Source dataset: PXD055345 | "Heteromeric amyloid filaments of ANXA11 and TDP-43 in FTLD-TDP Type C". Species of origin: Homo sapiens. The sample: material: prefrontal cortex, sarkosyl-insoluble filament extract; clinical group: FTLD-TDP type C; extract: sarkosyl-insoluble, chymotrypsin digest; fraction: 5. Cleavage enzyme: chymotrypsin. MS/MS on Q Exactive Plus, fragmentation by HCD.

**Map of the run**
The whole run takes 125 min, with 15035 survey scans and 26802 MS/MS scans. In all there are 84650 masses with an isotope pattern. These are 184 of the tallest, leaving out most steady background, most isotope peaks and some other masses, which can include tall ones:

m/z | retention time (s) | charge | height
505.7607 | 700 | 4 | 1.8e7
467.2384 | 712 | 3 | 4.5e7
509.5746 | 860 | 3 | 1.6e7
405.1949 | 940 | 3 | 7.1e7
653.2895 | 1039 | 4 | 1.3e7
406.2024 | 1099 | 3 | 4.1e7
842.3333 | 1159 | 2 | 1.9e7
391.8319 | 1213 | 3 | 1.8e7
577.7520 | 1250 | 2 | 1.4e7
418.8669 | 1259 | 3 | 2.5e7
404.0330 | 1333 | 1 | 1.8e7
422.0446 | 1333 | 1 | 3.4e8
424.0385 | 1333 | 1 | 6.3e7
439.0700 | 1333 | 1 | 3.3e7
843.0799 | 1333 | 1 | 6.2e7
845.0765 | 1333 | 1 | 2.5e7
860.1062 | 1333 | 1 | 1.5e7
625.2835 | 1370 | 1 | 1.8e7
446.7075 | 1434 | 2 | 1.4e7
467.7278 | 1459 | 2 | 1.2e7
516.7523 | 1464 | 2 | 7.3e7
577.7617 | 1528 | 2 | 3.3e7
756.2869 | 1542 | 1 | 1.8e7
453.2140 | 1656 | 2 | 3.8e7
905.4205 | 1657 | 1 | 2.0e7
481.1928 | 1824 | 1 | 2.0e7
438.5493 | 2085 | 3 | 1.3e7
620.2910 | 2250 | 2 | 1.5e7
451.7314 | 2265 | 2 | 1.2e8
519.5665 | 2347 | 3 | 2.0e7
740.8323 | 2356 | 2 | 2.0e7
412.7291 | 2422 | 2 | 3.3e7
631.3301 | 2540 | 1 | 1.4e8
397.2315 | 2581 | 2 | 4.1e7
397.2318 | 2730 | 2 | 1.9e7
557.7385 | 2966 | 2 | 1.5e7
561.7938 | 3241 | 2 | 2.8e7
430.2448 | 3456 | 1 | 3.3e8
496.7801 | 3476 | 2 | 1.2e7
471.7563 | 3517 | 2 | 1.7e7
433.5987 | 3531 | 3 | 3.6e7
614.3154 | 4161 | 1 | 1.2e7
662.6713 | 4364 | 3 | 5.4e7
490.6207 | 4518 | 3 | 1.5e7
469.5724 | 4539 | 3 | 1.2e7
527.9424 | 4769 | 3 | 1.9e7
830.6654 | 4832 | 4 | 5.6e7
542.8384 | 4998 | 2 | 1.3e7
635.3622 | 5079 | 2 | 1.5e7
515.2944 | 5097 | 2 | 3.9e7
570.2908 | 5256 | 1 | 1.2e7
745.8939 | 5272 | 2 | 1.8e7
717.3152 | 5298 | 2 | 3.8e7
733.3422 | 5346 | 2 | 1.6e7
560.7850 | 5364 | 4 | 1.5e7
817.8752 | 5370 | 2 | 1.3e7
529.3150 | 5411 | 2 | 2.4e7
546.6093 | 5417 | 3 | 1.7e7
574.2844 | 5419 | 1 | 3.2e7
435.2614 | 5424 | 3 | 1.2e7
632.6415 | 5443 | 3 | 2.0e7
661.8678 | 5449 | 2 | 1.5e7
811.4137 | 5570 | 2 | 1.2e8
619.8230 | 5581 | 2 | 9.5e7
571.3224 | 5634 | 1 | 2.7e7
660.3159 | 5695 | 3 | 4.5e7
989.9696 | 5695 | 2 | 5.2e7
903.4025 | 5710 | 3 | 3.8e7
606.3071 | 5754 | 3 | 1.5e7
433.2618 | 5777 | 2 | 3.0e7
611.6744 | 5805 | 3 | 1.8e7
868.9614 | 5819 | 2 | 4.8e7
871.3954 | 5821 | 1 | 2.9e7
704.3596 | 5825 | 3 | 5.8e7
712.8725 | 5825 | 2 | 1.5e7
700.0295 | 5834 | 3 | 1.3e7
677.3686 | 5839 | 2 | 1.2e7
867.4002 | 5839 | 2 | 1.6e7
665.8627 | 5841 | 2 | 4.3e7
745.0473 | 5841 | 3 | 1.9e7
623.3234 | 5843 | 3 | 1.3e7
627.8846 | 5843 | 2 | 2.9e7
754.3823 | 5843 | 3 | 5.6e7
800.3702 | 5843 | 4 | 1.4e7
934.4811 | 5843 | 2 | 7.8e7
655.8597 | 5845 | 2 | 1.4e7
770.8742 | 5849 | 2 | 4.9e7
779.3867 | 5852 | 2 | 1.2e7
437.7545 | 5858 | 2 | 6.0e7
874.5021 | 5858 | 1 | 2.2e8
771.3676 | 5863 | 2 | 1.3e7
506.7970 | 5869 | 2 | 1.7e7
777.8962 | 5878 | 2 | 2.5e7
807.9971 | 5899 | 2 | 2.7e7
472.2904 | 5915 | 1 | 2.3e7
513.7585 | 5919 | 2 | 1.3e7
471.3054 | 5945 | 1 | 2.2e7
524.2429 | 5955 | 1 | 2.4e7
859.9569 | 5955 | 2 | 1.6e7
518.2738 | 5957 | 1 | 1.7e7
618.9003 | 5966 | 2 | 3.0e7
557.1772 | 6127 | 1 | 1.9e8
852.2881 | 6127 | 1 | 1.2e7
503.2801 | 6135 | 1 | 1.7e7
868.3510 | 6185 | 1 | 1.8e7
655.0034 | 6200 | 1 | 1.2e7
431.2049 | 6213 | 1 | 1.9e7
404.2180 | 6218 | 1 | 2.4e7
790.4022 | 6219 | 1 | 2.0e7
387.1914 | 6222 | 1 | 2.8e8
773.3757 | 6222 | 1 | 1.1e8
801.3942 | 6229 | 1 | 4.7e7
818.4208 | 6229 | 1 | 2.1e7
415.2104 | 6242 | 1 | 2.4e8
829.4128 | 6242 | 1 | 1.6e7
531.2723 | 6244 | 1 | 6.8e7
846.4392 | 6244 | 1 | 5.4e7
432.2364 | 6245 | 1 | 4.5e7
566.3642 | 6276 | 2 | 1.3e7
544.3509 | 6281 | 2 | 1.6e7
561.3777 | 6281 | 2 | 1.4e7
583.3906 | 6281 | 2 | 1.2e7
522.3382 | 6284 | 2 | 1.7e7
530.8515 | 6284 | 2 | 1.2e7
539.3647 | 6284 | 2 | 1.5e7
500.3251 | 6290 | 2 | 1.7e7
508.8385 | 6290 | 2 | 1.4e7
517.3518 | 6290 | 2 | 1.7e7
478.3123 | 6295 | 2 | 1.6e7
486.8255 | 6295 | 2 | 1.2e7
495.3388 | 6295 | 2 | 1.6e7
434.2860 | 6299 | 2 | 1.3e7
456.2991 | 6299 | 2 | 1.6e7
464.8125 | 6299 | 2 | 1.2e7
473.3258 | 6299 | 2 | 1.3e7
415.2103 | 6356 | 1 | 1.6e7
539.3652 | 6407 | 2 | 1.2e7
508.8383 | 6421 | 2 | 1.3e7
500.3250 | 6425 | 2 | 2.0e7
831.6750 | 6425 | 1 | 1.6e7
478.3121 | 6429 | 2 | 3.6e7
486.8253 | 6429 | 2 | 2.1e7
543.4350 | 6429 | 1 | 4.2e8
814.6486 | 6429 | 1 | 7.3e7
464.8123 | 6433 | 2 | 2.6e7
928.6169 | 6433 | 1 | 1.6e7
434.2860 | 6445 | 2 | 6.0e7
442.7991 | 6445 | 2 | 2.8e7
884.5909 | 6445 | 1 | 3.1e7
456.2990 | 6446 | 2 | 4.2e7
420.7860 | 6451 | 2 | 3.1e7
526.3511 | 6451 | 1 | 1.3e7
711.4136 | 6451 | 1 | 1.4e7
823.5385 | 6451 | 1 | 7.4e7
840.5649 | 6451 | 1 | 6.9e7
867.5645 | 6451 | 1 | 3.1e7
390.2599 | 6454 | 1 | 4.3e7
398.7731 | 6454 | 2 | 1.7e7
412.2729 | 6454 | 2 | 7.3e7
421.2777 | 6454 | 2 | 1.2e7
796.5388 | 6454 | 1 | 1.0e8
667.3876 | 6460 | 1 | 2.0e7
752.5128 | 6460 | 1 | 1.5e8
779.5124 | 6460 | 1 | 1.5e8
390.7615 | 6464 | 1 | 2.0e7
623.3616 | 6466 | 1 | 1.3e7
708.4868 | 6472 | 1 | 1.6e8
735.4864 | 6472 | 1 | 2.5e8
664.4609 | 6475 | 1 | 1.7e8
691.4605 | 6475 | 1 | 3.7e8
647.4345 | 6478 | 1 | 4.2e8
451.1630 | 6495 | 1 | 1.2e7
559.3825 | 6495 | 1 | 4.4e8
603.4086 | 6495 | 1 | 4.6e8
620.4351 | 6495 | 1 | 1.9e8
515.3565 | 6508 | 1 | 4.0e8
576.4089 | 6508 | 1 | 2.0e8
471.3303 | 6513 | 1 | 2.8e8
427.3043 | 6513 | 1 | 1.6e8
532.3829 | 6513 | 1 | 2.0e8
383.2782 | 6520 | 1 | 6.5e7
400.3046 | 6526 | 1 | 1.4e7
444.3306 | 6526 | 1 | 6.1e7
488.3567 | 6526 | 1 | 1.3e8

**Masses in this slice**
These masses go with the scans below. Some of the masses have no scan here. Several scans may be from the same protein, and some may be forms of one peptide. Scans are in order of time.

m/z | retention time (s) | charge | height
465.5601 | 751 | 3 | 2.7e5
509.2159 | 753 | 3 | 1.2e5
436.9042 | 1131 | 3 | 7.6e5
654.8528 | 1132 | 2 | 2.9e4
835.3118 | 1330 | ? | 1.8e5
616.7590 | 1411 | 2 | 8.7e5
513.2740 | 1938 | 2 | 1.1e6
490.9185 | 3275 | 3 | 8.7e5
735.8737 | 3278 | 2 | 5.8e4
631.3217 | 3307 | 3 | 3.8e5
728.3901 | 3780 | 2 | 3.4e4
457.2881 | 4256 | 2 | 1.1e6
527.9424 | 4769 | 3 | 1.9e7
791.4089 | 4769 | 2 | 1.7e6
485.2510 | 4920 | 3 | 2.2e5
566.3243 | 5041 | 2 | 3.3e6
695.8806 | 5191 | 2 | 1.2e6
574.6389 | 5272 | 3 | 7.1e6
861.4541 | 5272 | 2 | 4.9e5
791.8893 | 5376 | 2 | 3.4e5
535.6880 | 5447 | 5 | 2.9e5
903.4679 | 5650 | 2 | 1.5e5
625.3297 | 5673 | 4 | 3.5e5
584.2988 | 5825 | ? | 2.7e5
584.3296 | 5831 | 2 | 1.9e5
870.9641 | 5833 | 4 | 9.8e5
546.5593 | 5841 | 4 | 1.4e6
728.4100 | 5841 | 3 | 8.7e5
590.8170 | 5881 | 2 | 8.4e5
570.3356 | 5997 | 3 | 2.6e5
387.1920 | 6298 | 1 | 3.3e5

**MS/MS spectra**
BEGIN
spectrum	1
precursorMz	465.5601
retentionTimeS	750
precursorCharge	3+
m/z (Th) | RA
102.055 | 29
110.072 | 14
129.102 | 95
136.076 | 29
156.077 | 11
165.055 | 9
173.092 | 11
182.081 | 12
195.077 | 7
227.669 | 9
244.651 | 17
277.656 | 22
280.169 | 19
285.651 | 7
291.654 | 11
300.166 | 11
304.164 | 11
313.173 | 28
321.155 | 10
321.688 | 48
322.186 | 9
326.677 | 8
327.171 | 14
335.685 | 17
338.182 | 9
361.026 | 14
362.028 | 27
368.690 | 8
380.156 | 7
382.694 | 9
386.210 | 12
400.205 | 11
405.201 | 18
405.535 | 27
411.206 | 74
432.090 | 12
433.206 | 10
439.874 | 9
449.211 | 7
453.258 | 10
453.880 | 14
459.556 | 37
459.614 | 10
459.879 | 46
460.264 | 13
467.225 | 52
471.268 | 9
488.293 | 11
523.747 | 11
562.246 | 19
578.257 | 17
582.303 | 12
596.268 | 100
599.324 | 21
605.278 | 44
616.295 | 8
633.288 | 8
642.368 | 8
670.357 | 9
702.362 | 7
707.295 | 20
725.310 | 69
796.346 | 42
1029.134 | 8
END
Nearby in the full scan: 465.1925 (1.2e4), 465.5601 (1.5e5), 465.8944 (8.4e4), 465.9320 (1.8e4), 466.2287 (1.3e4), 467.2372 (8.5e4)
Peptide call: GKREQAEEERY (confidence 99%)
Source protein: ATPase inhibitor, mitochondrial (ATP5IF1, Q9UII2)
Identified fragments:
| m/z | ion |
|---|---|
| 102.055 | imm E |
| 136.076 | imm Y |
| 182.081 | y(1) |
| 291.654 | b(5)-NH3(2+) |
| 300.166 | b(5)(2+) |
| 321.155 | y(2)-NH3 |
| 326.677 | b(6)-H2O(2+) |
| 327.171 | b(6)-NH3(2+) |
| 335.685 | b(6)(2+) |
| 338.182 | y(2) |
| 400.205 | b(7)(2+) |
| 449.211 | y(3)-H2O |
| 453.258 | b(4)-H2O |
| 459.556 | p-H2O(3+) |
| 467.225 | y(3) |
| 471.268 | b(4) |
| 578.257 | y(4)-H2O |
| 582.303 | b(5)-NH3 |
| 596.268 | y(4) |
| 599.324 | b(5) |
| 605.278 | y(9)(2+) |
| 642.368 | a(6) |
| 670.357 | b(6) |
| 707.295 | y(5)-H2O |
| 725.310 | y(5) |
| 796.346 | y(6) |

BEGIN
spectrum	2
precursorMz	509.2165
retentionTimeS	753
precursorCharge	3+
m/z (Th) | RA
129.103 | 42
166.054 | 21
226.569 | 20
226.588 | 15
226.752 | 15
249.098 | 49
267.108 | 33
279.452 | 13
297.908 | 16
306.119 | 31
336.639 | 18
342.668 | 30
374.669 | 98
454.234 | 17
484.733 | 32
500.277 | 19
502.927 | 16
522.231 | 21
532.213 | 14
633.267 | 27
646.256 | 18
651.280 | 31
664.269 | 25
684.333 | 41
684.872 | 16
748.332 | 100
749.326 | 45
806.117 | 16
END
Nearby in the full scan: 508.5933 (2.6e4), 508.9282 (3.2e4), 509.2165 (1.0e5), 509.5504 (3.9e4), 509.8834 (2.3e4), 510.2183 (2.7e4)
Peptide call: EHGPENNPERAEM(ox) (confidence 98%)
Source protein: Ryanodine receptor 2 (RYR2, Q92736)
Identified fragments:
| m/z | ion |
|---|---|
| 166.054 | y(1) |
| 249.098 | b(2)-H2O |
| 267.108 | b(2) |
| 306.119 | b(3)-H2O |
| 342.668 | y(6)-CH4SO(2+) |
| 374.669 | y(6)(2+) |
| 522.231 | y(4) |
| 532.213 | b(5)-H2O |
| 633.267 | y(5)-H2O |
| 646.256 | b(6)-H2O |
| 651.280 | y(5) |
| 664.269 | b(6) |
| 684.333 | y(6)-CH4SO |
| 748.332 | y(6) |

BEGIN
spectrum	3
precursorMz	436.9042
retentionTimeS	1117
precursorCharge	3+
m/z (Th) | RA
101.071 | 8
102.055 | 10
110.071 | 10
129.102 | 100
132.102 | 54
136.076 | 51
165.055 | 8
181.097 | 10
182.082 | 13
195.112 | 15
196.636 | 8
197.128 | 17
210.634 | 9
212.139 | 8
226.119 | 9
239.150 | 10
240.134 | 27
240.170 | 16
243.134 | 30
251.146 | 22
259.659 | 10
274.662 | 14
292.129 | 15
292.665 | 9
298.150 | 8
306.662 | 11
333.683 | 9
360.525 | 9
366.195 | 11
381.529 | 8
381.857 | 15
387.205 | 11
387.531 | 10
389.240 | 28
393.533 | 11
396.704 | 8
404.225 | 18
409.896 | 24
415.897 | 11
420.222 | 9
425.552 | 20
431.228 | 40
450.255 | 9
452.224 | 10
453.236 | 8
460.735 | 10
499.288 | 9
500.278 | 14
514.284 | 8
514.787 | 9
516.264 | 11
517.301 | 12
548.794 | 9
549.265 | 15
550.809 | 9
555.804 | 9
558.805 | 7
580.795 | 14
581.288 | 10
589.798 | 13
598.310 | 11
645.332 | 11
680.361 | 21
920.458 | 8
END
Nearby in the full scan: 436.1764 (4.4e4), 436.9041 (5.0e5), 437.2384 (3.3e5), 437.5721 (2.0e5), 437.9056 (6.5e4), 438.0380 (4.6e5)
Peptide call: KKM(ox)PQYQKEL (confidence 99%)
Source protein: Syntaxin-binding protein 1 (STXBP1, P61764) (or a close relative)
Identified fragments:
| m/z | ion |
|---|---|
| 101.071 | imm Q |
| 102.055 | imm E |
| 129.102 | b(2)(2+) |
| 132.102 | y(1) |
| 136.076 | imm Y |
| 226.119 | internal-PQ |
| 240.170 | b(2)-NH3 |
| 243.134 | y(2)-H2O |
| 251.146 | b(4)(2+) |
| 292.129 | internal-QY |
| 306.662 | b(5)-NH3(2+) |
| 387.205 | b(3)-NH3 |
| 389.240 | y(3) |
| 396.704 | b(6)(2+) |
| 404.225 | b(3) |
| 420.222 | internal-YQK |
| 431.228 | p-NH3(3+) |
| 452.224 | b(7)-NH3(2+) |
| 453.236 | y(7)(2+) |
| 460.735 | b(7)(2+) |
| 499.288 | y(4)-H2O |
| 500.278 | y(4)-NH3 |
| 516.264 | b(8)-NH3(2+) |
| 517.301 | y(4) |
| 549.265 | internal-YQKE |
| 580.795 | b(9)-NH3(2+) |
| 645.332 | internal-PQYQK |
| 680.361 | y(5) |
| 920.458 | b(7) |

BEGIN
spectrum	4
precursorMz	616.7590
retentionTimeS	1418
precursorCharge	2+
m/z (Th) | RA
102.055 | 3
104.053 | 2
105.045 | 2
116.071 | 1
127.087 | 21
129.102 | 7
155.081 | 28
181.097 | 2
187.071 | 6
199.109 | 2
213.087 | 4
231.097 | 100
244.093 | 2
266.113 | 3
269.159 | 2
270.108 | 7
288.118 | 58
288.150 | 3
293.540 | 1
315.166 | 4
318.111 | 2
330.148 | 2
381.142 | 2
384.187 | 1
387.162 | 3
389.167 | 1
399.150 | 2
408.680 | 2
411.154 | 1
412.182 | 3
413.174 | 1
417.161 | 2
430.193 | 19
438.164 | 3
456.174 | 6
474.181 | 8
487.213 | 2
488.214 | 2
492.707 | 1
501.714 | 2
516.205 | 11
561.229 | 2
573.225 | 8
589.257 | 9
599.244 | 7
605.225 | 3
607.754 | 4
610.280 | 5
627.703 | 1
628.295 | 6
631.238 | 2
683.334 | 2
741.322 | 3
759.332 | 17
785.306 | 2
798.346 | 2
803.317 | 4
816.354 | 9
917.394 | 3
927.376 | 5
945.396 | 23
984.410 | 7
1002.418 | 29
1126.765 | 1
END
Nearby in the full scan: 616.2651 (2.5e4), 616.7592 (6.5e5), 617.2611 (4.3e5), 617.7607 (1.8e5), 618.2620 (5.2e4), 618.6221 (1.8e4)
Peptide call: KADDPTMGEGPD (confidence 99%)
Source protein: Syntaxin-binding protein 1 (STXBP1, P61764)
Identified fragments:
| m/z | ion |
|---|---|
| 102.055 | imm E |
| 104.053 | imm M |
| 127.087 | internal-GP-CO |
| 155.081 | internal-GP |
| 181.097 | internal-PT-H2O |
| 187.071 | internal-AD |
| 199.109 | internal-PT |
| 213.087 | y(2)-H2O |
| 231.097 | y(2) |
| 244.093 | internal-GEG |
| 270.108 | y(3)-H2O |
| 288.118 | y(3) |
| 315.166 | b(3) |
| 318.111 | internal-MGE |
| 330.148 | internal-PTM |
| 399.150 | y(4)-H2O |
| 408.680 | b(8)(2+) |
| 412.182 | b(4)-H2O |
| 417.161 | y(4) |
| 430.193 | b(4) |
| 456.174 | y(5)-H2O |
| 474.181 | y(5) |
| 492.707 | b(10)-H2O(2+) |
| 501.714 | b(10)(2+) |
| 605.225 | y(6) |
| 607.754 | p-H2O(2+) |
| 610.280 | b(6)-H2O |
| 628.295 | b(6) |
| 741.322 | b(7)-H2O |
| 759.332 | b(7) |
| 785.306 | y(8)-H2O |
| 798.346 | b(8)-H2O |
| 803.317 | y(8) |
| 816.354 | b(8) |
| 945.396 | b(9) |
| 984.410 | b(10)-H2O |
| 1002.418 | b(10) |

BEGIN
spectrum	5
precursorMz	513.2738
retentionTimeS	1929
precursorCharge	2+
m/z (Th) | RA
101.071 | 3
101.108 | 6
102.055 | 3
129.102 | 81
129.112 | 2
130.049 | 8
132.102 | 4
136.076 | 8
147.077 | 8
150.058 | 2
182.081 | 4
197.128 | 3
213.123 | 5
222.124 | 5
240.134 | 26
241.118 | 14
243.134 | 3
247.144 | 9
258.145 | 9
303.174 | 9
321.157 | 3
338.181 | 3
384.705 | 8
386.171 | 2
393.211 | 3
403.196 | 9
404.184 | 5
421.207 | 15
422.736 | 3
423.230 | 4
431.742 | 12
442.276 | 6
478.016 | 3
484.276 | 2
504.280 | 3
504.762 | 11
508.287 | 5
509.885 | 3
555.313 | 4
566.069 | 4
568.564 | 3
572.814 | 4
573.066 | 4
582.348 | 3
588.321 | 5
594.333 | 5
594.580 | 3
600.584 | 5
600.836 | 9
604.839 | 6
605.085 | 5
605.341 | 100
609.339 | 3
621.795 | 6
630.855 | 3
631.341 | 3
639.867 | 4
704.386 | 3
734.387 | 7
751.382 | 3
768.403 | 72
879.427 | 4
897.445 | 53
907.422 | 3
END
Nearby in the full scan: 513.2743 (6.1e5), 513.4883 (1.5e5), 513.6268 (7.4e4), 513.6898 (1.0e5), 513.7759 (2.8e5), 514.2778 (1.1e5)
Peptide call: KEYPAVRY (confidence 99%)
Source protein: Syntaxin-binding protein 1 (STXBP1, P61764)
Identified fragments:
| m/z | ion |
|---|---|
| 101.108 | a(1) |
| 102.055 | imm E |
| 129.112 | imm R |
| 136.076 | imm Y |
| 182.081 | y(1) |
| 240.134 | b(2)-H2O |
| 241.118 | b(2)-NH3 |
| 258.145 | b(2) |
| 303.174 | y(5)(2+) |
| 321.157 | y(2)-NH3 |
| 338.181 | y(2) |
| 384.705 | y(6)(2+) |
| 393.211 | a(3) |
| 403.196 | b(3)-H2O |
| 404.184 | b(3)-NH3 |
| 421.207 | b(3) |
| 422.736 | b(7)(2+) |
| 504.762 | p-NH3(2+) |
| 508.287 | y(4) |
| 605.341 | y(5) |
| 751.382 | y(6)-NH3 |
| 768.403 | y(6) |
| 879.427 | y(7)-H2O |
| 897.445 | y(7) |

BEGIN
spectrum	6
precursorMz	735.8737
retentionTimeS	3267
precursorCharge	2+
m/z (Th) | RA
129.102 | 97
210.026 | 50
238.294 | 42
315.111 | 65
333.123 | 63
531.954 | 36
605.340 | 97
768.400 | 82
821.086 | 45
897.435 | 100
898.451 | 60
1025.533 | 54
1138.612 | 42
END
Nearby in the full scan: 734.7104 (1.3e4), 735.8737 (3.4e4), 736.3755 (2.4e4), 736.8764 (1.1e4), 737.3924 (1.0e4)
Against scan 5, the neutral mass is about 445.20 Da heavier. Shared peaks include scan 5's y(5), y(6) and y(7).
Peptide call: C(cam)ATLKEYPAVRY (confidence 90%)
Source protein: Syntaxin-binding protein 1 (STXBP1, P61764)
Identified fragments:
| m/z | ion |
|---|---|
| 315.111 | b(3)-H2O |
| 333.123 | b(3) |
| 605.340 | y(5) |
| 768.400 | y(6) |
| 897.435 | y(7) |
| 1025.533 | y(8) |
| 1138.612 | y(9) |

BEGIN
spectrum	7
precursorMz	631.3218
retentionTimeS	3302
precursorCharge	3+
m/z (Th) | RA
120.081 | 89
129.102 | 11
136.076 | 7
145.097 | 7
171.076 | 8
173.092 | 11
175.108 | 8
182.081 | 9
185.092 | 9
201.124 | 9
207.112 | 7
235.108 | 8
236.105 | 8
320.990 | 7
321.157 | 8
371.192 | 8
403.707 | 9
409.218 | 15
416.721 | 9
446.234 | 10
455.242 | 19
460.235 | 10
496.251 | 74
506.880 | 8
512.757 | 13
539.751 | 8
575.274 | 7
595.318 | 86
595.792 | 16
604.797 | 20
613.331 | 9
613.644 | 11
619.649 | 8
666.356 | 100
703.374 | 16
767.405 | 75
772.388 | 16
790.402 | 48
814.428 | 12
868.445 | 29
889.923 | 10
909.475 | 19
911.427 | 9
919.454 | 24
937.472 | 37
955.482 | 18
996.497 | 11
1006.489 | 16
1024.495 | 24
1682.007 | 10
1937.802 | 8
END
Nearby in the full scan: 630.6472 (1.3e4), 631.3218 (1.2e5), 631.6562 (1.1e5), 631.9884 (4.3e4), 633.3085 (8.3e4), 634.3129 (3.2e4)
Peptide call: ISTRSSASFSTTAVSARY (confidence 99%)
Source protein: Syntaxin-binding protein 1 (STXBP1, P61764)
Identified fragments:
| m/z | ion |
|---|---|
| 120.081 | imm F |
| 136.076 | imm Y |
| 145.097 | internal-TA-CO |
| 173.092 | internal-TA |
| 182.081 | y(1) |
| 201.124 | b(2) |
| 207.112 | internal-SF-CO |
| 235.108 | internal-SF |
| 321.157 | y(2)-NH3 |
| 409.218 | y(3) |
| 460.235 | b(9)-H2O(2+) |
| 496.251 | y(4) |
| 512.757 | b(10)(2+) |
| 595.318 | y(5) |
| 604.797 | b(12)-H2O(2+) |
| 666.356 | y(6) |
| 703.374 | b(7) |
| 767.405 | y(7) |
| 772.388 | b(8)-H2O |
| 790.402 | b(8) |
| 868.445 | y(8) |
| 889.923 | y(17)(2+) |
| 909.475 | a(9) |
| 919.454 | b(9)-H2O |
| 937.472 | b(9) |
| 955.482 | y(9) |
| 1006.489 | b(10)-H2O |
| 1024.495 | b(10) |

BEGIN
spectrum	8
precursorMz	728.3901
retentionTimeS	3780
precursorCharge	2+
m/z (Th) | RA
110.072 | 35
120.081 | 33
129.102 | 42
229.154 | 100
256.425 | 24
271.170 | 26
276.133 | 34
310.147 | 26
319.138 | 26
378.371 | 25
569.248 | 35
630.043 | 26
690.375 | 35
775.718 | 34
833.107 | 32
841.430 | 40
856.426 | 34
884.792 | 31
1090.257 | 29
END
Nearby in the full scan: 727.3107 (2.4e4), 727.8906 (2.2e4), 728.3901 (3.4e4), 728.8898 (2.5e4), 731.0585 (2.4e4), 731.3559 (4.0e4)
Peptide call: unidentified

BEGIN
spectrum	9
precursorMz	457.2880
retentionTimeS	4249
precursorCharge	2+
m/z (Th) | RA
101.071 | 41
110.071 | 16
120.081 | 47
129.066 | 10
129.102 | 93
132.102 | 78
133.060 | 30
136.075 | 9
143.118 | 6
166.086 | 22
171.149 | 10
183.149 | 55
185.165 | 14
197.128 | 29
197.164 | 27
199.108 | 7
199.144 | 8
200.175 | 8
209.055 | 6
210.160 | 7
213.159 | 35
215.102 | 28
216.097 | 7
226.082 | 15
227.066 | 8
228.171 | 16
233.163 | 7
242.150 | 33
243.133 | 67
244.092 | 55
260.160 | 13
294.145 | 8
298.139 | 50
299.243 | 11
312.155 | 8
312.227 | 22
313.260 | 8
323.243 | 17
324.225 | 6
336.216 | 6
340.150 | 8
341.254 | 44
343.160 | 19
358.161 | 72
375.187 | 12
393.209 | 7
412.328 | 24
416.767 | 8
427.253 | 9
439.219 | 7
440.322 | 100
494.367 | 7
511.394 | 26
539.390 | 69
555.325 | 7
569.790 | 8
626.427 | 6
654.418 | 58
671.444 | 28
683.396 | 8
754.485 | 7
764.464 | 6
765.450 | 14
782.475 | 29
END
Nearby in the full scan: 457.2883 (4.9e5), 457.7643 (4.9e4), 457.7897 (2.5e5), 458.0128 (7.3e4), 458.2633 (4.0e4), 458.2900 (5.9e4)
Peptide call: KVLVVDQL (confidence 99%)
Source protein: Syntaxin-binding protein 1 (STXBP1, P61764)
Identified fragments:
| m/z | ion |
|---|---|
| 101.071 | imm Q |
| 132.102 | y(1) |
| 171.149 | internal-VV-CO |
| 185.165 | internal-VL-CO |
| 199.144 | internal-VV |
| 200.175 | a(2) |
| 210.160 | b(2)-H2O |
| 213.159 | internal-VL |
| 215.102 | internal-VD |
| 216.097 | internal-DQ-CO |
| 228.171 | b(2) |
| 242.150 | y(2)-H2O |
| 243.133 | y(2)-NH3 |
| 244.092 | internal-DQ |
| 260.160 | y(2) |
| 312.227 | internal-VLV |
| 313.260 | a(3) |
| 323.243 | b(3)-H2O |
| 324.225 | b(3)-NH3 |
| 341.254 | b(3) |
| 343.160 | internal-VDQ |
| 358.161 | y(3)-NH3 |
| 375.187 | y(3) |
| 412.328 | a(4) |
| 427.253 | internal-LVVD |
| 440.322 | b(4) |
| 511.394 | a(5) |
| 539.390 | b(5) |
| 626.427 | a(6) |
| 654.418 | b(6) |
| 754.485 | a(7) |
| 764.464 | b(7)-H2O |
| 765.450 | b(7)-NH3 |
| 782.475 | b(7) |

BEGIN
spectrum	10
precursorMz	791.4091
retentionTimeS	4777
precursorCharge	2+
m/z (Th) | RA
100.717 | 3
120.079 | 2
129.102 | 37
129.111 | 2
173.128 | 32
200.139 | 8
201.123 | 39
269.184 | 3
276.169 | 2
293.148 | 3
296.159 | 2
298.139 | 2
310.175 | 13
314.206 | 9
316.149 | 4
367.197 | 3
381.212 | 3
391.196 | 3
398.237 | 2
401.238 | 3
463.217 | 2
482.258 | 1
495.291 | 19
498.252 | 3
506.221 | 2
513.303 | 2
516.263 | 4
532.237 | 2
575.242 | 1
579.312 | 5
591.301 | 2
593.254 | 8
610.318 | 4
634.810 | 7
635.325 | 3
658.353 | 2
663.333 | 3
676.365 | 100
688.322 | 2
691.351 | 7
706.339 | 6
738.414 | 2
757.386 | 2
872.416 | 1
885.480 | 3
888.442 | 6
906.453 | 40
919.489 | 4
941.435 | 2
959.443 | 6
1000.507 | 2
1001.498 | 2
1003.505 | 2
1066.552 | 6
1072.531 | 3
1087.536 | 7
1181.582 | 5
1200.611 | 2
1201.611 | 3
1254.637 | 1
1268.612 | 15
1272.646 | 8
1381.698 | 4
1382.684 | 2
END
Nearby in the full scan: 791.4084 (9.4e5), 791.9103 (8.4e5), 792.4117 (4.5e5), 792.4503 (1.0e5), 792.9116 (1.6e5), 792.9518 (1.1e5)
Peptide call: SLISDFKDPPTAKY (confidence 99%)
Source protein: Syntaxin-binding protein 1 (STXBP1, P61764)
Identified fragments:
| m/z | ion |
|---|---|
| 120.079 | imm F |
| 173.128 | a(2) |
| 200.139 | internal-AK |
| 201.123 | b(2) |
| 276.169 | internal-FK |
| 293.148 | y(2)-NH3 |
| 296.159 | internal-PPT |
| 298.139 | internal-ISD-H2O |
| 310.175 | y(2) |
| 314.206 | b(3) |
| 316.149 | internal-ISD |
| 367.197 | internal-PPTA |
| 381.212 | y(3) |
| 391.196 | internal-DFK |
| 398.237 | internal-PTAK |
| 401.238 | b(4) |
| 463.217 | internal-ISDF |
| 482.258 | y(4) |
| 495.291 | internal-PPTAK |
| 498.252 | b(5)-H2O |
| 506.221 | internal-DFKD |
| 516.263 | b(5) |
| 579.312 | y(5) |
| 634.810 | y(11)(2+) |
| 658.353 | y(6)-H2O |
| 663.333 | b(6) |
| 676.365 | y(6) |
| 691.351 | y(12)(2+) |
| 888.442 | b(8)-H2O |
| 906.453 | b(8) |
| 919.489 | y(8) |
| 1003.505 | b(9) |
| 1066.552 | y(9) |
| 1181.582 | y(10) |
| 1201.611 | b(11) |
| 1254.637 | b(12)-H2O |
| 1268.612 | y(11) |
| 1272.646 | b(12) |
| 1381.698 | y(12) |

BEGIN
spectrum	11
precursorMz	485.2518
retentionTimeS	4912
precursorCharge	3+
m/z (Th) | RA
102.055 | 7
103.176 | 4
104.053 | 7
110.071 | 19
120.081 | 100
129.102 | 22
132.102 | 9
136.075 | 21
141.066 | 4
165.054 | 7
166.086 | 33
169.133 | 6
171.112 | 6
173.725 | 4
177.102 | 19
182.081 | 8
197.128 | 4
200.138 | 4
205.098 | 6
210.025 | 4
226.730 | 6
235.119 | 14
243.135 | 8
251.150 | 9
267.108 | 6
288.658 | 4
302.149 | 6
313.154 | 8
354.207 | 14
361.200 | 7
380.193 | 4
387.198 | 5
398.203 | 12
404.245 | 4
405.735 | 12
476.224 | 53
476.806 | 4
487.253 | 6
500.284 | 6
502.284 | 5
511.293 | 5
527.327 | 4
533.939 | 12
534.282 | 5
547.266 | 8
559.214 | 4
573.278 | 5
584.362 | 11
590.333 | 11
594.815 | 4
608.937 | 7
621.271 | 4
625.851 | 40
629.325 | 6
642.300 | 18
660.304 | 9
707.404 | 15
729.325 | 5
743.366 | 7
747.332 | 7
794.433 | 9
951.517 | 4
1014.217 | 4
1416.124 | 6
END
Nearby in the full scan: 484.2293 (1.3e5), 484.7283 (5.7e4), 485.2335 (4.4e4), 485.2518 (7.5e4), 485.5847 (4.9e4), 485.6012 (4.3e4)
Peptide call: RGFDPSSPVLHEL (confidence 99%)
Source protein: Syntaxin-binding protein 1 (STXBP1, P61764)
Identified fragments:
| m/z | ion |
|---|---|
| 102.055 | imm E |
| 110.071 | imm H |
| 120.081 | imm F |
| 132.102 | y(1) |
| 169.133 | internal-PV-CO |
| 177.102 | internal-GF-CO |
| 197.128 | internal-PV |
| 205.098 | internal-GF |
| 243.135 | y(2)-H2O |
| 251.150 | internal-LH |
| 267.108 | internal-HE |
| 354.207 | y(6)(2+) |
| 361.200 | b(3) |
| 380.193 | y(3)-H2O |
| 398.203 | y(3) |
| 476.224 | b(4) |
| 511.293 | y(4) |
| 573.278 | b(5) |
| 642.300 | b(6)-H2O |
| 660.304 | b(6) |
| 707.404 | y(6) |
| 729.325 | b(7)-H2O |
| 747.332 | b(7) |
| 794.433 | y(7) |

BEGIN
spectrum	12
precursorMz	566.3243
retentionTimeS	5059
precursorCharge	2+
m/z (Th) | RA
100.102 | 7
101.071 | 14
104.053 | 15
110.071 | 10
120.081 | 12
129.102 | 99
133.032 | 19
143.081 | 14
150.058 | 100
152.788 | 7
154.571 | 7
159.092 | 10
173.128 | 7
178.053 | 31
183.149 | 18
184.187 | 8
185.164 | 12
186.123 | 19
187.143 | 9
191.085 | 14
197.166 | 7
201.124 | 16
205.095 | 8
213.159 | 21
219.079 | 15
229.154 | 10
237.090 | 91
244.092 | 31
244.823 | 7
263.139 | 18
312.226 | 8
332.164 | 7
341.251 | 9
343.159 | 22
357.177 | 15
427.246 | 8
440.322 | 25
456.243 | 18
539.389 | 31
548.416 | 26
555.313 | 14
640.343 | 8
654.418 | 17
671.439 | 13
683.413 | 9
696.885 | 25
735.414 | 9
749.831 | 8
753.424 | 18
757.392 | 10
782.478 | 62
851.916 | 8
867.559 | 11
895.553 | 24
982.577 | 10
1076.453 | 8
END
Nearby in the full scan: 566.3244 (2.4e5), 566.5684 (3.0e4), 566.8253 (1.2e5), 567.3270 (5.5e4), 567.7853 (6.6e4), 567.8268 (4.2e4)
Relative to scan 9, this peptide measures about 218.07 Da heavier. Recurring here: that scan's b(3), b(4), b(5), b(6) and b(7).
Peptide call: KVLVVDQLSM (confidence 99%)
Source protein: Syntaxin-binding protein 1 (STXBP1, P61764)
Identified fragments:
| m/z | ion |
|---|---|
| 101.071 | imm Q |
| 104.053 | imm M |
| 150.058 | y(1) |
| 219.079 | y(2)-H2O |
| 237.090 | y(2) |
| 312.226 | internal-VLV |
| 332.164 | y(3)-H2O |
| 341.251 | b(3) |
| 343.159 | internal-VDQ |
| 357.177 | internal-DQL |
| 440.322 | b(4) |
| 456.243 | internal-VDQL |
| 539.389 | b(5) |
| 654.418 | b(6) |
| 782.478 | b(7) |
| 867.559 | a(8) |
| 895.553 | b(8) |

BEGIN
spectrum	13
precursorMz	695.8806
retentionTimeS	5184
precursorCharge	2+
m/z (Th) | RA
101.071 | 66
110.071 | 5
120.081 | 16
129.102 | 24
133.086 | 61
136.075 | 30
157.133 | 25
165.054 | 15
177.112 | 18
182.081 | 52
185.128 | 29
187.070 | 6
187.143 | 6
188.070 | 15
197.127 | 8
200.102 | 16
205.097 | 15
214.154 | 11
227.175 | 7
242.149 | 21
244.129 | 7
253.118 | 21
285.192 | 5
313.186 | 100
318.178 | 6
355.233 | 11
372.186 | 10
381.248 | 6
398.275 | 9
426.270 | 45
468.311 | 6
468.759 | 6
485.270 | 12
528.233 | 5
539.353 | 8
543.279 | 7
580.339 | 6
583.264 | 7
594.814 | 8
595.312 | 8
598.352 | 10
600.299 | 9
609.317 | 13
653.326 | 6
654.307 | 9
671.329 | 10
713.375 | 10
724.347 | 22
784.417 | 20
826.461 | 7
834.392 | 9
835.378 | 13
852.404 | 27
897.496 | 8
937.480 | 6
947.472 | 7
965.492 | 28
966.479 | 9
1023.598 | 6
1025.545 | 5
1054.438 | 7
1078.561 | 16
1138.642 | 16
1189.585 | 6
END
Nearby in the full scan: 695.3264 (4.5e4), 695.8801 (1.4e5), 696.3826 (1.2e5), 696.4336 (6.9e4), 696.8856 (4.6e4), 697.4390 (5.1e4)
Peptide call: LAQLIQDKLDAY (confidence 99%)
Source protein: Syntaxin-binding protein 1 (STXBP1, P61764)
Identified fragments:
| m/z | ion |
|---|---|
| 101.071 | imm Q |
| 136.075 | imm Y |
| 157.133 | a(2) |
| 182.081 | y(1) |
| 185.128 | b(2) |
| 187.070 | internal-DA |
| 200.102 | internal-AQ |
| 214.154 | internal-QL-CO |
| 227.175 | internal-LI |
| 242.149 | internal-QL |
| 244.129 | internal-DK |
| 253.118 | y(2) |
| 285.192 | a(3) |
| 313.186 | b(3) |
| 355.233 | internal-QLI |
| 372.186 | internal-QDK |
| 398.275 | a(4) |
| 426.270 | b(4) |
| 485.270 | internal-IQDK |
| 539.353 | b(5) |
| 594.814 | y(10)-H2O(2+) |
| 595.312 | y(10)-NH3(2+) |
| 609.317 | y(5) |
| 724.347 | y(6) |
| 834.392 | y(7)-H2O |
| 835.378 | y(7)-NH3 |
| 852.404 | y(7) |
| 947.472 | y(8)-H2O |
| 965.492 | y(8) |
| 1078.561 | y(9) |
| 1138.642 | b(10) |

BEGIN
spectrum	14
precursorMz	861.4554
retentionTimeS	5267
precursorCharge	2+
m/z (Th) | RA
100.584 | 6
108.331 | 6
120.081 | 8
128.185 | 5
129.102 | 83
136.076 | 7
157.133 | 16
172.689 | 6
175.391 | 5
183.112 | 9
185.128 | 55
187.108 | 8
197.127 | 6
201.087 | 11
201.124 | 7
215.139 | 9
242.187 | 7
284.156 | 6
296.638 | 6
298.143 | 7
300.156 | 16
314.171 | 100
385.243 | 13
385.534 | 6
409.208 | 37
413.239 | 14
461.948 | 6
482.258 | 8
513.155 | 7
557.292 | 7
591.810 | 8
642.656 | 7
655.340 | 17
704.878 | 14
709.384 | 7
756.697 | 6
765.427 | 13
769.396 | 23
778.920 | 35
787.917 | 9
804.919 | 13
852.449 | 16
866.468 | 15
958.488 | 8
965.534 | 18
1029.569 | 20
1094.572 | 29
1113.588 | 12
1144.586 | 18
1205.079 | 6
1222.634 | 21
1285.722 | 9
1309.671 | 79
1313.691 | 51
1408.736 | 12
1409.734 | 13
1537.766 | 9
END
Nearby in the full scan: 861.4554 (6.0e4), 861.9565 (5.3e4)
Peptide call: IAEVSQEVTRSLKDF (confidence 99%)
Source protein: Syntaxin-binding protein 1 (STXBP1, P61764)
Identified fragments:
| m/z | ion |
|---|---|
| 120.081 | imm F |
| 157.133 | a(2) |
| 183.112 | internal-VT-H2O |
| 185.128 | b(2) |
| 187.108 | internal-VS |
| 201.087 | internal-AE |
| 201.124 | internal-VT |
| 242.187 | internal-LK |
| 300.156 | internal-AEV |
| 314.171 | b(3) |
| 385.243 | a(4) |
| 409.208 | y(3) |
| 413.239 | b(4) |
| 482.258 | b(5)-H2O |
| 557.292 | b(10)(2+) |
| 591.810 | b(11)-H2O(2+) |
| 655.340 | y(11)(2+) |
| 704.878 | y(12)(2+) |
| 765.427 | y(6) |
| 769.396 | y(13)(2+) |
| 778.920 | b(14)(2+) |
| 804.919 | y(14)(2+) |
| 852.449 | p-H2O(2+) |
| 866.468 | y(7) |
| 965.534 | y(8) |
| 1094.572 | y(9) |
| 1113.588 | b(10) |
| 1222.634 | y(10) |
| 1309.671 | y(11) |
| 1313.691 | b(12) |
| 1408.736 | y(12) |
| 1409.734 | y(12) isotope |
| 1537.766 | y(13) |

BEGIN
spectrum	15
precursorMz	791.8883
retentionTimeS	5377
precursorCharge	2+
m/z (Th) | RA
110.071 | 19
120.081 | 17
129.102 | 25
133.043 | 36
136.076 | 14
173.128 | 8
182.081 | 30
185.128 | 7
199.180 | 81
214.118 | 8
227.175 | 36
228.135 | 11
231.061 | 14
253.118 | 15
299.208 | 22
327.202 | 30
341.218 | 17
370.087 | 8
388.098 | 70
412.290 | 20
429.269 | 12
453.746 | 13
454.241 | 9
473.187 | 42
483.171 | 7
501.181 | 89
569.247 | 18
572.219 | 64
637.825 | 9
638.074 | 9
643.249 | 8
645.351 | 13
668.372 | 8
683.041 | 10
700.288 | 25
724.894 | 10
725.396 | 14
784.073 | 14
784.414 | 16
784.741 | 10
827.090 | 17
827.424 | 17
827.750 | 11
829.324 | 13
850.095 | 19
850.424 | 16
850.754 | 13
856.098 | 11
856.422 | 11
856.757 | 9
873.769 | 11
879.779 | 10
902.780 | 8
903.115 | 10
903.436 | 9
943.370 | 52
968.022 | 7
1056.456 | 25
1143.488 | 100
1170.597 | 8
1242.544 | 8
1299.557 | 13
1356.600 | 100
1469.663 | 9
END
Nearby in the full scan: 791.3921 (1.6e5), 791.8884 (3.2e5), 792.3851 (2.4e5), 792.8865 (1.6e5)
Peptide call: ILGGVSLNEMRC(cam)AY (confidence 99%)
Source protein: Syntaxin-binding protein 1 (STXBP1, P61764)
Identified fragments:
| m/z | ion |
|---|---|
| 133.043 | imm C(cam) |
| 136.076 | imm Y |
| 182.081 | y(1) |
| 199.180 | a(2) |
| 214.118 | internal-GGV |
| 227.175 | b(2) |
| 228.135 | internal-LGG |
| 253.118 | y(2) |
| 327.202 | internal-LGGV |
| 341.218 | b(4) |
| 569.247 | y(4) |
| 700.288 | y(5) |
| 829.324 | y(6) |
| 943.370 | y(7) |
| 1056.456 | y(8) |
| 1143.488 | y(9) |
| 1242.544 | y(10) |
| 1356.600 | y(12) |

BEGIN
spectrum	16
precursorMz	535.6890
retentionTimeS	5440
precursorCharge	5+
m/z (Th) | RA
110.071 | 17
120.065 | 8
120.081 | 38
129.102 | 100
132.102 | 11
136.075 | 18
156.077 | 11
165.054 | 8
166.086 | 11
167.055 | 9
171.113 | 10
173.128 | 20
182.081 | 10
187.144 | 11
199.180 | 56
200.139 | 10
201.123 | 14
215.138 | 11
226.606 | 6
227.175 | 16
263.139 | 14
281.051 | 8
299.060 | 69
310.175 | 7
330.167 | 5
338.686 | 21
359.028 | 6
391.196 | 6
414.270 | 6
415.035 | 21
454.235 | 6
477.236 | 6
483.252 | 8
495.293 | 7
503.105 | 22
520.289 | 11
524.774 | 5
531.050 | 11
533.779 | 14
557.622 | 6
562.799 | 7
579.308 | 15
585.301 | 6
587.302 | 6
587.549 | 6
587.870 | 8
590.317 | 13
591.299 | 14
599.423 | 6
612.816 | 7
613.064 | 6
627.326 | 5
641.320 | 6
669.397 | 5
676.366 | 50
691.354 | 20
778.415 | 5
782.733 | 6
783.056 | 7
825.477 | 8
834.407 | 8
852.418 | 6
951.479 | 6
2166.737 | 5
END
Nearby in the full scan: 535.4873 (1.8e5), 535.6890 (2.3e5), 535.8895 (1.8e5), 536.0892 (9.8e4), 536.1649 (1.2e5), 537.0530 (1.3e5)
Peptide call: LITPSEKSVHSLISDFKDPPTAKY via the M+1 peak (confidence 90%)
Source protein: Syntaxin-binding protein 1 (STXBP1, P61764)
Identified fragments:
| m/z | ion |
|---|---|
| 110.071 | imm H |
| 120.081 | imm F |
| 136.075 | imm Y |
| 182.081 | y(1) |
| 199.180 | a(2) |
| 227.175 | b(2) |
| 310.175 | y(2) |
| 338.686 | y(6)(2+) |
| 391.196 | internal-DFK |
| 495.293 | internal-PPTAK |
| 524.774 | y(9)-H2O(2+) |
| 533.779 | y(9)(2+) |
| 579.308 | y(5) |
| 590.317 | b(11)(2+) |
| 591.299 | y(10)(2+) |
| 676.366 | y(6) |
| 691.354 | y(12)(2+) |
| 782.733 | y(21)(3+) |

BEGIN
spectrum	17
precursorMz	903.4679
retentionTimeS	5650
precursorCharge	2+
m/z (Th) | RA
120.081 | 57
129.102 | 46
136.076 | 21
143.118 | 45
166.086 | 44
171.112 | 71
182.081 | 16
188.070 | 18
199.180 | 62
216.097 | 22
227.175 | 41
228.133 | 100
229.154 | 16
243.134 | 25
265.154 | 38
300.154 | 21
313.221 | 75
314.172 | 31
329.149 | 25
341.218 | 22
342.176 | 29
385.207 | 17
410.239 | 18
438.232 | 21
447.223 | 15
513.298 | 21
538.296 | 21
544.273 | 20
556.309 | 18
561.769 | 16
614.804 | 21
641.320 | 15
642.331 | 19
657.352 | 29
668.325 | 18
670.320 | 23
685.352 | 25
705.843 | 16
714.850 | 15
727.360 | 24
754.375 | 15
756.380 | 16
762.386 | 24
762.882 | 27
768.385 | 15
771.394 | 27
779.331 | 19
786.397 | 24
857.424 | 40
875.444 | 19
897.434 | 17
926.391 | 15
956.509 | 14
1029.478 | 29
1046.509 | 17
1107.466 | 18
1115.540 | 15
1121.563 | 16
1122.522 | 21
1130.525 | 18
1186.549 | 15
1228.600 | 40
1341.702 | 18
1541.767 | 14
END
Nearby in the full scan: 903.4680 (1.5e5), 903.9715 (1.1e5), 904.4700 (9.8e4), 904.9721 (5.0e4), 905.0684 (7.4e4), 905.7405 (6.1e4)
Peptide call: IGGLNTETNEKALEAVF (confidence 99%)
Source protein: RNA-binding motif protein, X chromosome (RBMX, P38159)
Identified fragments:
| m/z | ion |
|---|---|
| 120.081 | imm F |
| 143.118 | a(2) |
| 166.086 | y(1) |
| 171.112 | b(2) |
| 216.097 | internal-NT |
| 228.133 | b(3) |
| 243.134 | internal-LE |
| 265.154 | y(2) |
| 300.154 | internal-EAV |
| 313.221 | a(4) |
| 314.172 | internal-ALE |
| 341.218 | b(4) |
| 342.176 | internal-GGLN |
| 385.207 | internal-ALEA |
| 438.232 | b(5)-NH3 |
| 447.223 | y(4)-H2O |
| 538.296 | b(6)-H2O |
| 556.309 | b(6) |
| 614.804 | b(12)(2+) |
| 657.352 | a(7) |
| 668.325 | b(7)-NH3 |
| 685.352 | b(7) |
| 727.360 | b(14)-NH3(2+) |
| 762.386 | b(15)-H2O(2+) |
| 762.882 | b(15)-NH3(2+) |
| 768.385 | b(8)-H2O |
| 771.394 | b(15)(2+) |
| 786.397 | b(8) |
| 1029.478 | b(10) |
| 1121.563 | y(10) |
| 1228.600 | b(12) |
| 1341.702 | b(13) |
| 1541.767 | b(15) |

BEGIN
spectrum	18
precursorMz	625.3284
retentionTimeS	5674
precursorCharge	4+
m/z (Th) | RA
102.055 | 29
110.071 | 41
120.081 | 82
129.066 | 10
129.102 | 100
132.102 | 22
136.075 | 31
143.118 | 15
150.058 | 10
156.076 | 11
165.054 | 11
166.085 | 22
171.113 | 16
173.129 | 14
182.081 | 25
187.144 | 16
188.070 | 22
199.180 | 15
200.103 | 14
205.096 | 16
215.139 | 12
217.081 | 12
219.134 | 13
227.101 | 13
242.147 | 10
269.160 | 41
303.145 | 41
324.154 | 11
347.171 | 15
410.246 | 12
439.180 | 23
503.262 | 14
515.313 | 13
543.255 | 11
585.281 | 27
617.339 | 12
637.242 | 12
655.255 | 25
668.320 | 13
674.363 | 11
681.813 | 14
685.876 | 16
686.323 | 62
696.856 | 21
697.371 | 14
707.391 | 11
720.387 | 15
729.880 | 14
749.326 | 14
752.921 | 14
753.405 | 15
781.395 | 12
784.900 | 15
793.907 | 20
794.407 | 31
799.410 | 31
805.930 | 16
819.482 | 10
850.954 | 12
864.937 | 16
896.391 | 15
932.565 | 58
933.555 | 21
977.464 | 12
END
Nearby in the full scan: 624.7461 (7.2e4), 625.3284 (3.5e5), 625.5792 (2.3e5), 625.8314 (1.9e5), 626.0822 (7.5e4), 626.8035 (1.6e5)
Peptide call: KLIQHAQIPPEDSEIITNMAHL (confidence 99%)
Source protein: Syntaxin-binding protein 1 (STXBP1, P61764)
Identified fragments:
| m/z | ion |
|---|---|
| 102.055 | imm E |
| 110.071 | imm H |
| 132.102 | y(1) |
| 269.160 | y(2) |
| 324.154 | internal-PPE |
| 410.246 | b(7)(2+) |
| 439.180 | internal-PPED |
| 515.313 | b(9)(2+) |
| 585.281 | y(5) |
| 655.255 | internal-PPEDSE |
| 668.320 | y(6)-H2O |
| 685.876 | b(12)(2+) |
| 686.323 | y(6) |
| 781.395 | y(7)-H2O |
| 784.900 | b(14)-H2O(2+) |
| 793.907 | b(14)(2+) |
| 794.407 | b(14)(2+) isotope |
| 799.410 | y(7) |
| 819.482 | b(7) |
| 932.565 | b(8) |

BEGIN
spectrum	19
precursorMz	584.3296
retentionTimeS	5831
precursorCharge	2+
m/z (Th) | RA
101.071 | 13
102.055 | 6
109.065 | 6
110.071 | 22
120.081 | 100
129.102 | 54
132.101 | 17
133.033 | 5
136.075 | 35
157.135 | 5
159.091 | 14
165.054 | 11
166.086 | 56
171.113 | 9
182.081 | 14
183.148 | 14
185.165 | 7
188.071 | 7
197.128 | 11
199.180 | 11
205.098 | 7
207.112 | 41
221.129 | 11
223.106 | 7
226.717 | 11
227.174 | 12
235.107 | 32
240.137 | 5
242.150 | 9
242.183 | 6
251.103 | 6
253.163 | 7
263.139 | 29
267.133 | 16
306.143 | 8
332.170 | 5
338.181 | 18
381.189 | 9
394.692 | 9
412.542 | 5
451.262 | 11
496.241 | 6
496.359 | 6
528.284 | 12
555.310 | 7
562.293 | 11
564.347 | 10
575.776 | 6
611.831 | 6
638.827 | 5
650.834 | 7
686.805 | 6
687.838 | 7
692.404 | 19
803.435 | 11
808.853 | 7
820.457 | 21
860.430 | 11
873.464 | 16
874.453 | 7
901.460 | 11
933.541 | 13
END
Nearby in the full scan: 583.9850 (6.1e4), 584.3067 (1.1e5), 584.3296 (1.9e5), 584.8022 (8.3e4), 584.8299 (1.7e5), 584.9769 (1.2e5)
Peptide call: SFLQQLIRY (confidence 99%)
Source protein: Ryanodine receptor 2 (RYR2, Q92736)
Identified fragments:
| m/z | ion |
|---|---|
| 101.071 | imm Q |
| 120.081 | imm F |
| 136.075 | imm Y |
| 182.081 | y(1) |
| 207.112 | a(2) |
| 235.107 | b(2) |
| 338.181 | y(2) |
| 451.262 | y(3) |
| 564.347 | y(4) |
| 692.404 | y(5) |
| 803.435 | y(6)-NH3 |
| 820.457 | y(6) |
| 933.541 | y(7) |

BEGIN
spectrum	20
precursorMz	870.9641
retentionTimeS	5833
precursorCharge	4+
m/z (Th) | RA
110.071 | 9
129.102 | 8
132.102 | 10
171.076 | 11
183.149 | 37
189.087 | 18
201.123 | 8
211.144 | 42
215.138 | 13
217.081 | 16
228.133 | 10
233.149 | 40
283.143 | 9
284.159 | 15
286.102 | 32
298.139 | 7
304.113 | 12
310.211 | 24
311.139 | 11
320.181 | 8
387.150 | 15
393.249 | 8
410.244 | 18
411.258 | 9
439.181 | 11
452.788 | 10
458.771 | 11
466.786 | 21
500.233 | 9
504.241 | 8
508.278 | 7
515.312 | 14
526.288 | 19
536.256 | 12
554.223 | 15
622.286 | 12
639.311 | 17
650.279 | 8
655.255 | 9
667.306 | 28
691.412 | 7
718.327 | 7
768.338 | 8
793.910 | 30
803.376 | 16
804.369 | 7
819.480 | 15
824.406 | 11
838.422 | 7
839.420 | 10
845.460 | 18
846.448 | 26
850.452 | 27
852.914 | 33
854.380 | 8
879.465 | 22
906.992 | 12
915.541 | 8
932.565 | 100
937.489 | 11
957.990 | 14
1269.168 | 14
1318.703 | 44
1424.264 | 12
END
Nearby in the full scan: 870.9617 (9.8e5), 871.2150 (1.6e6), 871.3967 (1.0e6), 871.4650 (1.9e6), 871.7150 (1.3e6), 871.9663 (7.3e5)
Compared with scan 18, the neutral mass is about 982.54 Da heavier. Recurring here: that scan's b(7), b(7)(2+), b(8), b(9)(2+), b(14)(2+) and y(1).
Peptide call: KLIQHAQIPPEDSEIITNMAHLGVPIVTDSTL (confidence 90%)
Source protein: Syntaxin-binding protein 1 (STXBP1, P61764)
Identified fragments:
| m/z | ion |
|---|---|
| 110.071 | imm H |
| 132.102 | y(1) |
| 171.076 | internal-ST-H2O |
| 183.149 | internal-IP-CO |
| 189.087 | internal-ST |
| 201.123 | internal-VT |
| 211.144 | internal-IP |
| 215.138 | y(2)-H2O |
| 217.081 | internal-SE |
| 233.149 | y(2) |
| 286.102 | internal-TDS-H2O |
| 304.113 | internal-TDS |
| 310.211 | internal-VPI |
| 320.181 | y(3) |
| 410.244 | b(7)(2+) |
| 411.258 | internal-PIVT |
| 439.181 | internal-PPED |
| 466.786 | b(8)(2+) |
| 515.312 | b(9)(2+) |
| 526.288 | internal-PIVTD |
| 536.256 | y(5) |
| 655.255 | internal-PPEDSE |
| 793.910 | b(14)(2+) |
| 819.480 | b(7) |
| 845.460 | y(8) |
| 846.448 | b(23)(3+) |
| 850.452 | b(15)(2+) |
| 879.465 | b(24)(3+) |
| 906.992 | b(16)(2+) |
| 915.541 | b(8)-NH3 |
| 932.565 | b(8) |
| 1269.168 | b(23)(2+) |
| 1318.703 | b(24)(2+) |

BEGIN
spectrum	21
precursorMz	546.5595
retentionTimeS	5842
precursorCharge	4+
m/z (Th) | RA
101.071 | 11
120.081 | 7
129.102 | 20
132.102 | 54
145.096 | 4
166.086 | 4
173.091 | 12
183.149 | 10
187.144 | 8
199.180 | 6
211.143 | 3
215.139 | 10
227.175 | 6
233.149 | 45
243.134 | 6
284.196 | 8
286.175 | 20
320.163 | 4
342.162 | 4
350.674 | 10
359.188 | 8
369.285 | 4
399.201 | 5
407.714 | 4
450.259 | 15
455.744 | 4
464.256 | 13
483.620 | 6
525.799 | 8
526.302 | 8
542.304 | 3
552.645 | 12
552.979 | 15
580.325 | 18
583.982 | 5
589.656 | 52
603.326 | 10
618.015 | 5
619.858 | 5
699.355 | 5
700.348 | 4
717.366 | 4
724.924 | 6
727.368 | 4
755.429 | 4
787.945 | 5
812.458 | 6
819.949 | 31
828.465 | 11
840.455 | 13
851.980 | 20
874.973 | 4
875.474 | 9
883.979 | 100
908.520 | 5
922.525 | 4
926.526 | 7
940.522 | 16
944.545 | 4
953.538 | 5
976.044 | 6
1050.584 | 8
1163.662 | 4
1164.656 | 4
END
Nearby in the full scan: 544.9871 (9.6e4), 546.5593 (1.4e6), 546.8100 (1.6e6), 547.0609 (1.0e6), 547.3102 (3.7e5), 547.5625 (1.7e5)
Peptide call: KAQM(ox)KNPILERLAEQIATL (confidence 99%)
Source protein: Syntaxin-binding protein 1 (STXBP1, P61764)
Identified fragments:
| m/z | ion |
|---|---|
| 101.071 | imm Q |
| 132.102 | y(1) |
| 145.096 | internal-AT-CO |
| 173.091 | internal-AT |
| 183.149 | internal-PI-CO |
| 199.180 | internal-IL-CO |
| 211.143 | internal-PI |
| 215.139 | y(2)-H2O |
| 227.175 | internal-IL |
| 233.149 | y(2) |
| 243.134 | internal-LE |
| 286.175 | y(3)-H2O |
| 350.674 | b(6)-NH3(2+) |
| 359.188 | b(6)(2+) |
| 399.201 | b(7)-NH3(2+) |
| 407.714 | b(7)(2+) |
| 455.744 | b(8)-NH3(2+) |
| 464.256 | b(8)(2+) |
| 542.304 | p-NH3(4+) |
| 589.656 | b(15)(3+) |
| 603.326 | b(5) |
| 619.858 | y(11)-H2O(2+) |
| 699.355 | b(6)-H2O |
| 700.348 | b(6)-NH3 |
| 717.366 | b(6) |
| 724.924 | y(13)-H2O(2+) |
| 755.429 | b(13)(2+) |
| 819.949 | b(14)(2+) |
| 874.973 | b(15)-H2O(2+) |
| 875.474 | b(15)-NH3(2+) |
| 883.979 | b(15)(2+) |
| 940.522 | b(16)(2+) |
| 976.044 | b(17)(2+) |

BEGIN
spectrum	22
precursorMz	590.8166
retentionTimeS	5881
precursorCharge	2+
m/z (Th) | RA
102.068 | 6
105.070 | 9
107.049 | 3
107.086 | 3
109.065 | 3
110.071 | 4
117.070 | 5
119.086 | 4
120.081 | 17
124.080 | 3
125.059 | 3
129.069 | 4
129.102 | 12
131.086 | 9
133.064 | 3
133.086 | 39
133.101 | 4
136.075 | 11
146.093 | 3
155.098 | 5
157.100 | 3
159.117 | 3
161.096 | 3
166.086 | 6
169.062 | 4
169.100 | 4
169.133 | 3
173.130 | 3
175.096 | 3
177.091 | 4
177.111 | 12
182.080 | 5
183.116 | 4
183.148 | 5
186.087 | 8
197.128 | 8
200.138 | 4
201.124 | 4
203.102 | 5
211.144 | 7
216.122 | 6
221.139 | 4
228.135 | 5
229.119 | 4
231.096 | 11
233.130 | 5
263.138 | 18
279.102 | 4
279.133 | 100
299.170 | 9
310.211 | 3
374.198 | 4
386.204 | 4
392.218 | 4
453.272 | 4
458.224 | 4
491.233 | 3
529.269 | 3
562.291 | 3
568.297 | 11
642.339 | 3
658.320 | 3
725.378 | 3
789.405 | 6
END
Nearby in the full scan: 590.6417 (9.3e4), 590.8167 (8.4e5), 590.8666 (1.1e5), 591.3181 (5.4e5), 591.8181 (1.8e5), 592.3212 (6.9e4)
Peptide call: TEINIAFLPY (confidence 99%)
Source protein: Syntaxin-binding protein 1 (STXBP1, P61764)
Identified fragments:
| m/z | ion |
|---|---|
| 120.081 | imm F |
| 136.075 | imm Y |
| 182.080 | y(1) |
| 203.102 | a(2) |
| 231.096 | b(2) |
| 279.133 | y(2) |
| 299.170 | internal-NIA |
| 392.218 | y(3) |
| 458.224 | b(4) |
| 642.339 | b(6) |
| 789.405 | b(7) |

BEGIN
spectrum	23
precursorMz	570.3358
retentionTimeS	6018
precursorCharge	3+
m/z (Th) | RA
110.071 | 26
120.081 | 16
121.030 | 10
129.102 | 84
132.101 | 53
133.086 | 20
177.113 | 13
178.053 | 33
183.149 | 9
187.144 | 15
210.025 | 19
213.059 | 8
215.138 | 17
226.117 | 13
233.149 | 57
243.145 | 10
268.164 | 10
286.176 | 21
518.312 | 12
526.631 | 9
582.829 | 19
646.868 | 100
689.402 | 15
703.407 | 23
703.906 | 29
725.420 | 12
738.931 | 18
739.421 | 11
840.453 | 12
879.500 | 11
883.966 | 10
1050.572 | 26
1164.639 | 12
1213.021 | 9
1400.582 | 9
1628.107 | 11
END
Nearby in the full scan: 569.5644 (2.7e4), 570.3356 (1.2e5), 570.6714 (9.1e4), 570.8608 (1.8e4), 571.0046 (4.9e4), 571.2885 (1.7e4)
Relative to scan 21, the neutral mass is about 474.22 Da lighter. Shared peaks include scan 21's y(1) and y(2). Shifted by that mass, divided by the ion's charge: scan 21's b(6) to 243.145 (b(2) here), b(13)(2+) to 518.312 (b(9)(2+) here), b(14)(2+) to 582.829 (b(10)(2+) here), b(15)(2+) to 646.868 (b(11)(2+) here), b(16)(2+) to 703.407 (b(12)(2+) here).
Peptide call: KNPILERLAEQIATL (confidence 99%)
Source protein: Syntaxin-binding protein 1 (STXBP1, P61764)
Identified fragments:
| m/z | ion |
|---|---|
| 132.101 | y(1) |
| 215.138 | y(2)-H2O |
| 226.117 | b(2)-NH3 |
| 233.149 | y(2) |
| 243.145 | b(2) |
| 286.176 | y(3)-H2O |
| 518.312 | b(9)(2+) |
| 582.829 | b(10)(2+) |
| 646.868 | b(11)(2+) |
| 703.407 | b(12)(2+) |
| 703.906 | b(12)(2+) isotope |
| 725.420 | y(13)-NH3(2+) |
| 738.931 | b(13)(2+) |

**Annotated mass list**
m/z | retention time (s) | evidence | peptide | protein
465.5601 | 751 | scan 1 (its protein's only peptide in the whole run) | GKREQAEEERY | ATP5IF1 (rests on one peptide)
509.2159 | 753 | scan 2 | EHGPENNPERAEM(ox) | RYR2
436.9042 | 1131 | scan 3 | KKM(ox)PQYQKEL | STXBP1 (or a close relative)
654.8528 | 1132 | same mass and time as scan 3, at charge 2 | KKM(ox)PQYQKEL | STXBP1 (or a close relative)
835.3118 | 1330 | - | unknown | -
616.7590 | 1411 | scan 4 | KADDPTMGEGPD | STXBP1
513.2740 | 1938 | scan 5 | KEYPAVRY | STXBP1
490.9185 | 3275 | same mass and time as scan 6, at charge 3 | C(cam)ATLKEYPAVRY | STXBP1
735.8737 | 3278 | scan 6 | C(cam)ATLKEYPAVRY | STXBP1
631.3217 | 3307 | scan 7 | ISTRSSASFSTTAVSARY | STXBP1
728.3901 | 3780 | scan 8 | unknown | -
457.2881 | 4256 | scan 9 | KVLVVDQL | STXBP1
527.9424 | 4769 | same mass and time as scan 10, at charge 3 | SLISDFKDPPTAKY | STXBP1
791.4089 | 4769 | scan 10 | SLISDFKDPPTAKY | STXBP1
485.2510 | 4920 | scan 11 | RGFDPSSPVLHEL | STXBP1
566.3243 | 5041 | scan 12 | KVLVVDQLSM | STXBP1
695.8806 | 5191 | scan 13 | LAQLIQDKLDAY | STXBP1
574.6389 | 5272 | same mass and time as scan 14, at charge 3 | IAEVSQEVTRSLKDF | STXBP1
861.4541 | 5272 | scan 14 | IAEVSQEVTRSLKDF | STXBP1
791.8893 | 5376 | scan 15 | ILGGVSLNEMRC(cam)AY | STXBP1
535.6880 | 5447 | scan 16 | LITPSEKSVHSLISDFKDPPTAKY via the M+1 peak | STXBP1
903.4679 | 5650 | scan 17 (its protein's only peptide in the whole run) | IGGLNTETNEKALEAVF | RBMX (rests on one peptide)
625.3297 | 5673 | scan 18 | KLIQHAQIPPEDSEIITNMAHL | STXBP1
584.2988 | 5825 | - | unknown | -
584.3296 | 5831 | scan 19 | SFLQQLIRY | RYR2
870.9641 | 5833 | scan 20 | KLIQHAQIPPEDSEIITNMAHLGVPIVTDSTL | STXBP1
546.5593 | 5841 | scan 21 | KAQM(ox)KNPILERLAEQIATL | STXBP1
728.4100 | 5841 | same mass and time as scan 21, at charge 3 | KAQM(ox)KNPILERLAEQIATL | STXBP1
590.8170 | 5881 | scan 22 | TEINIAFLPY | STXBP1
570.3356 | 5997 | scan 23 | KNPILERLAEQIATL | STXBP1
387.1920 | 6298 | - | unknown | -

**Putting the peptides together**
- Scans 2 and 19: 2 peptides of Ryanodine receptor 2 (RYR2, Q92736). These scans cover residues 2924-2932 and 3251-3263 of its 4967 residues.
- Scans 3, 4, 5, 6, 7, 9, 10, 11, 12, 13, 14, 15, 16, 18, 20, 21, 22 and 23: 18 peptides of Syntaxin-binding protein 1 (STXBP1, P61764). These scans cover residues 29-38, 76-99, 131-140, 161-191, 201-224, 235-247, 296-310, 332-341, 425-456, 502-519 and 541-554 of its 594 residues. 1 of the peptides could also come from a close relative.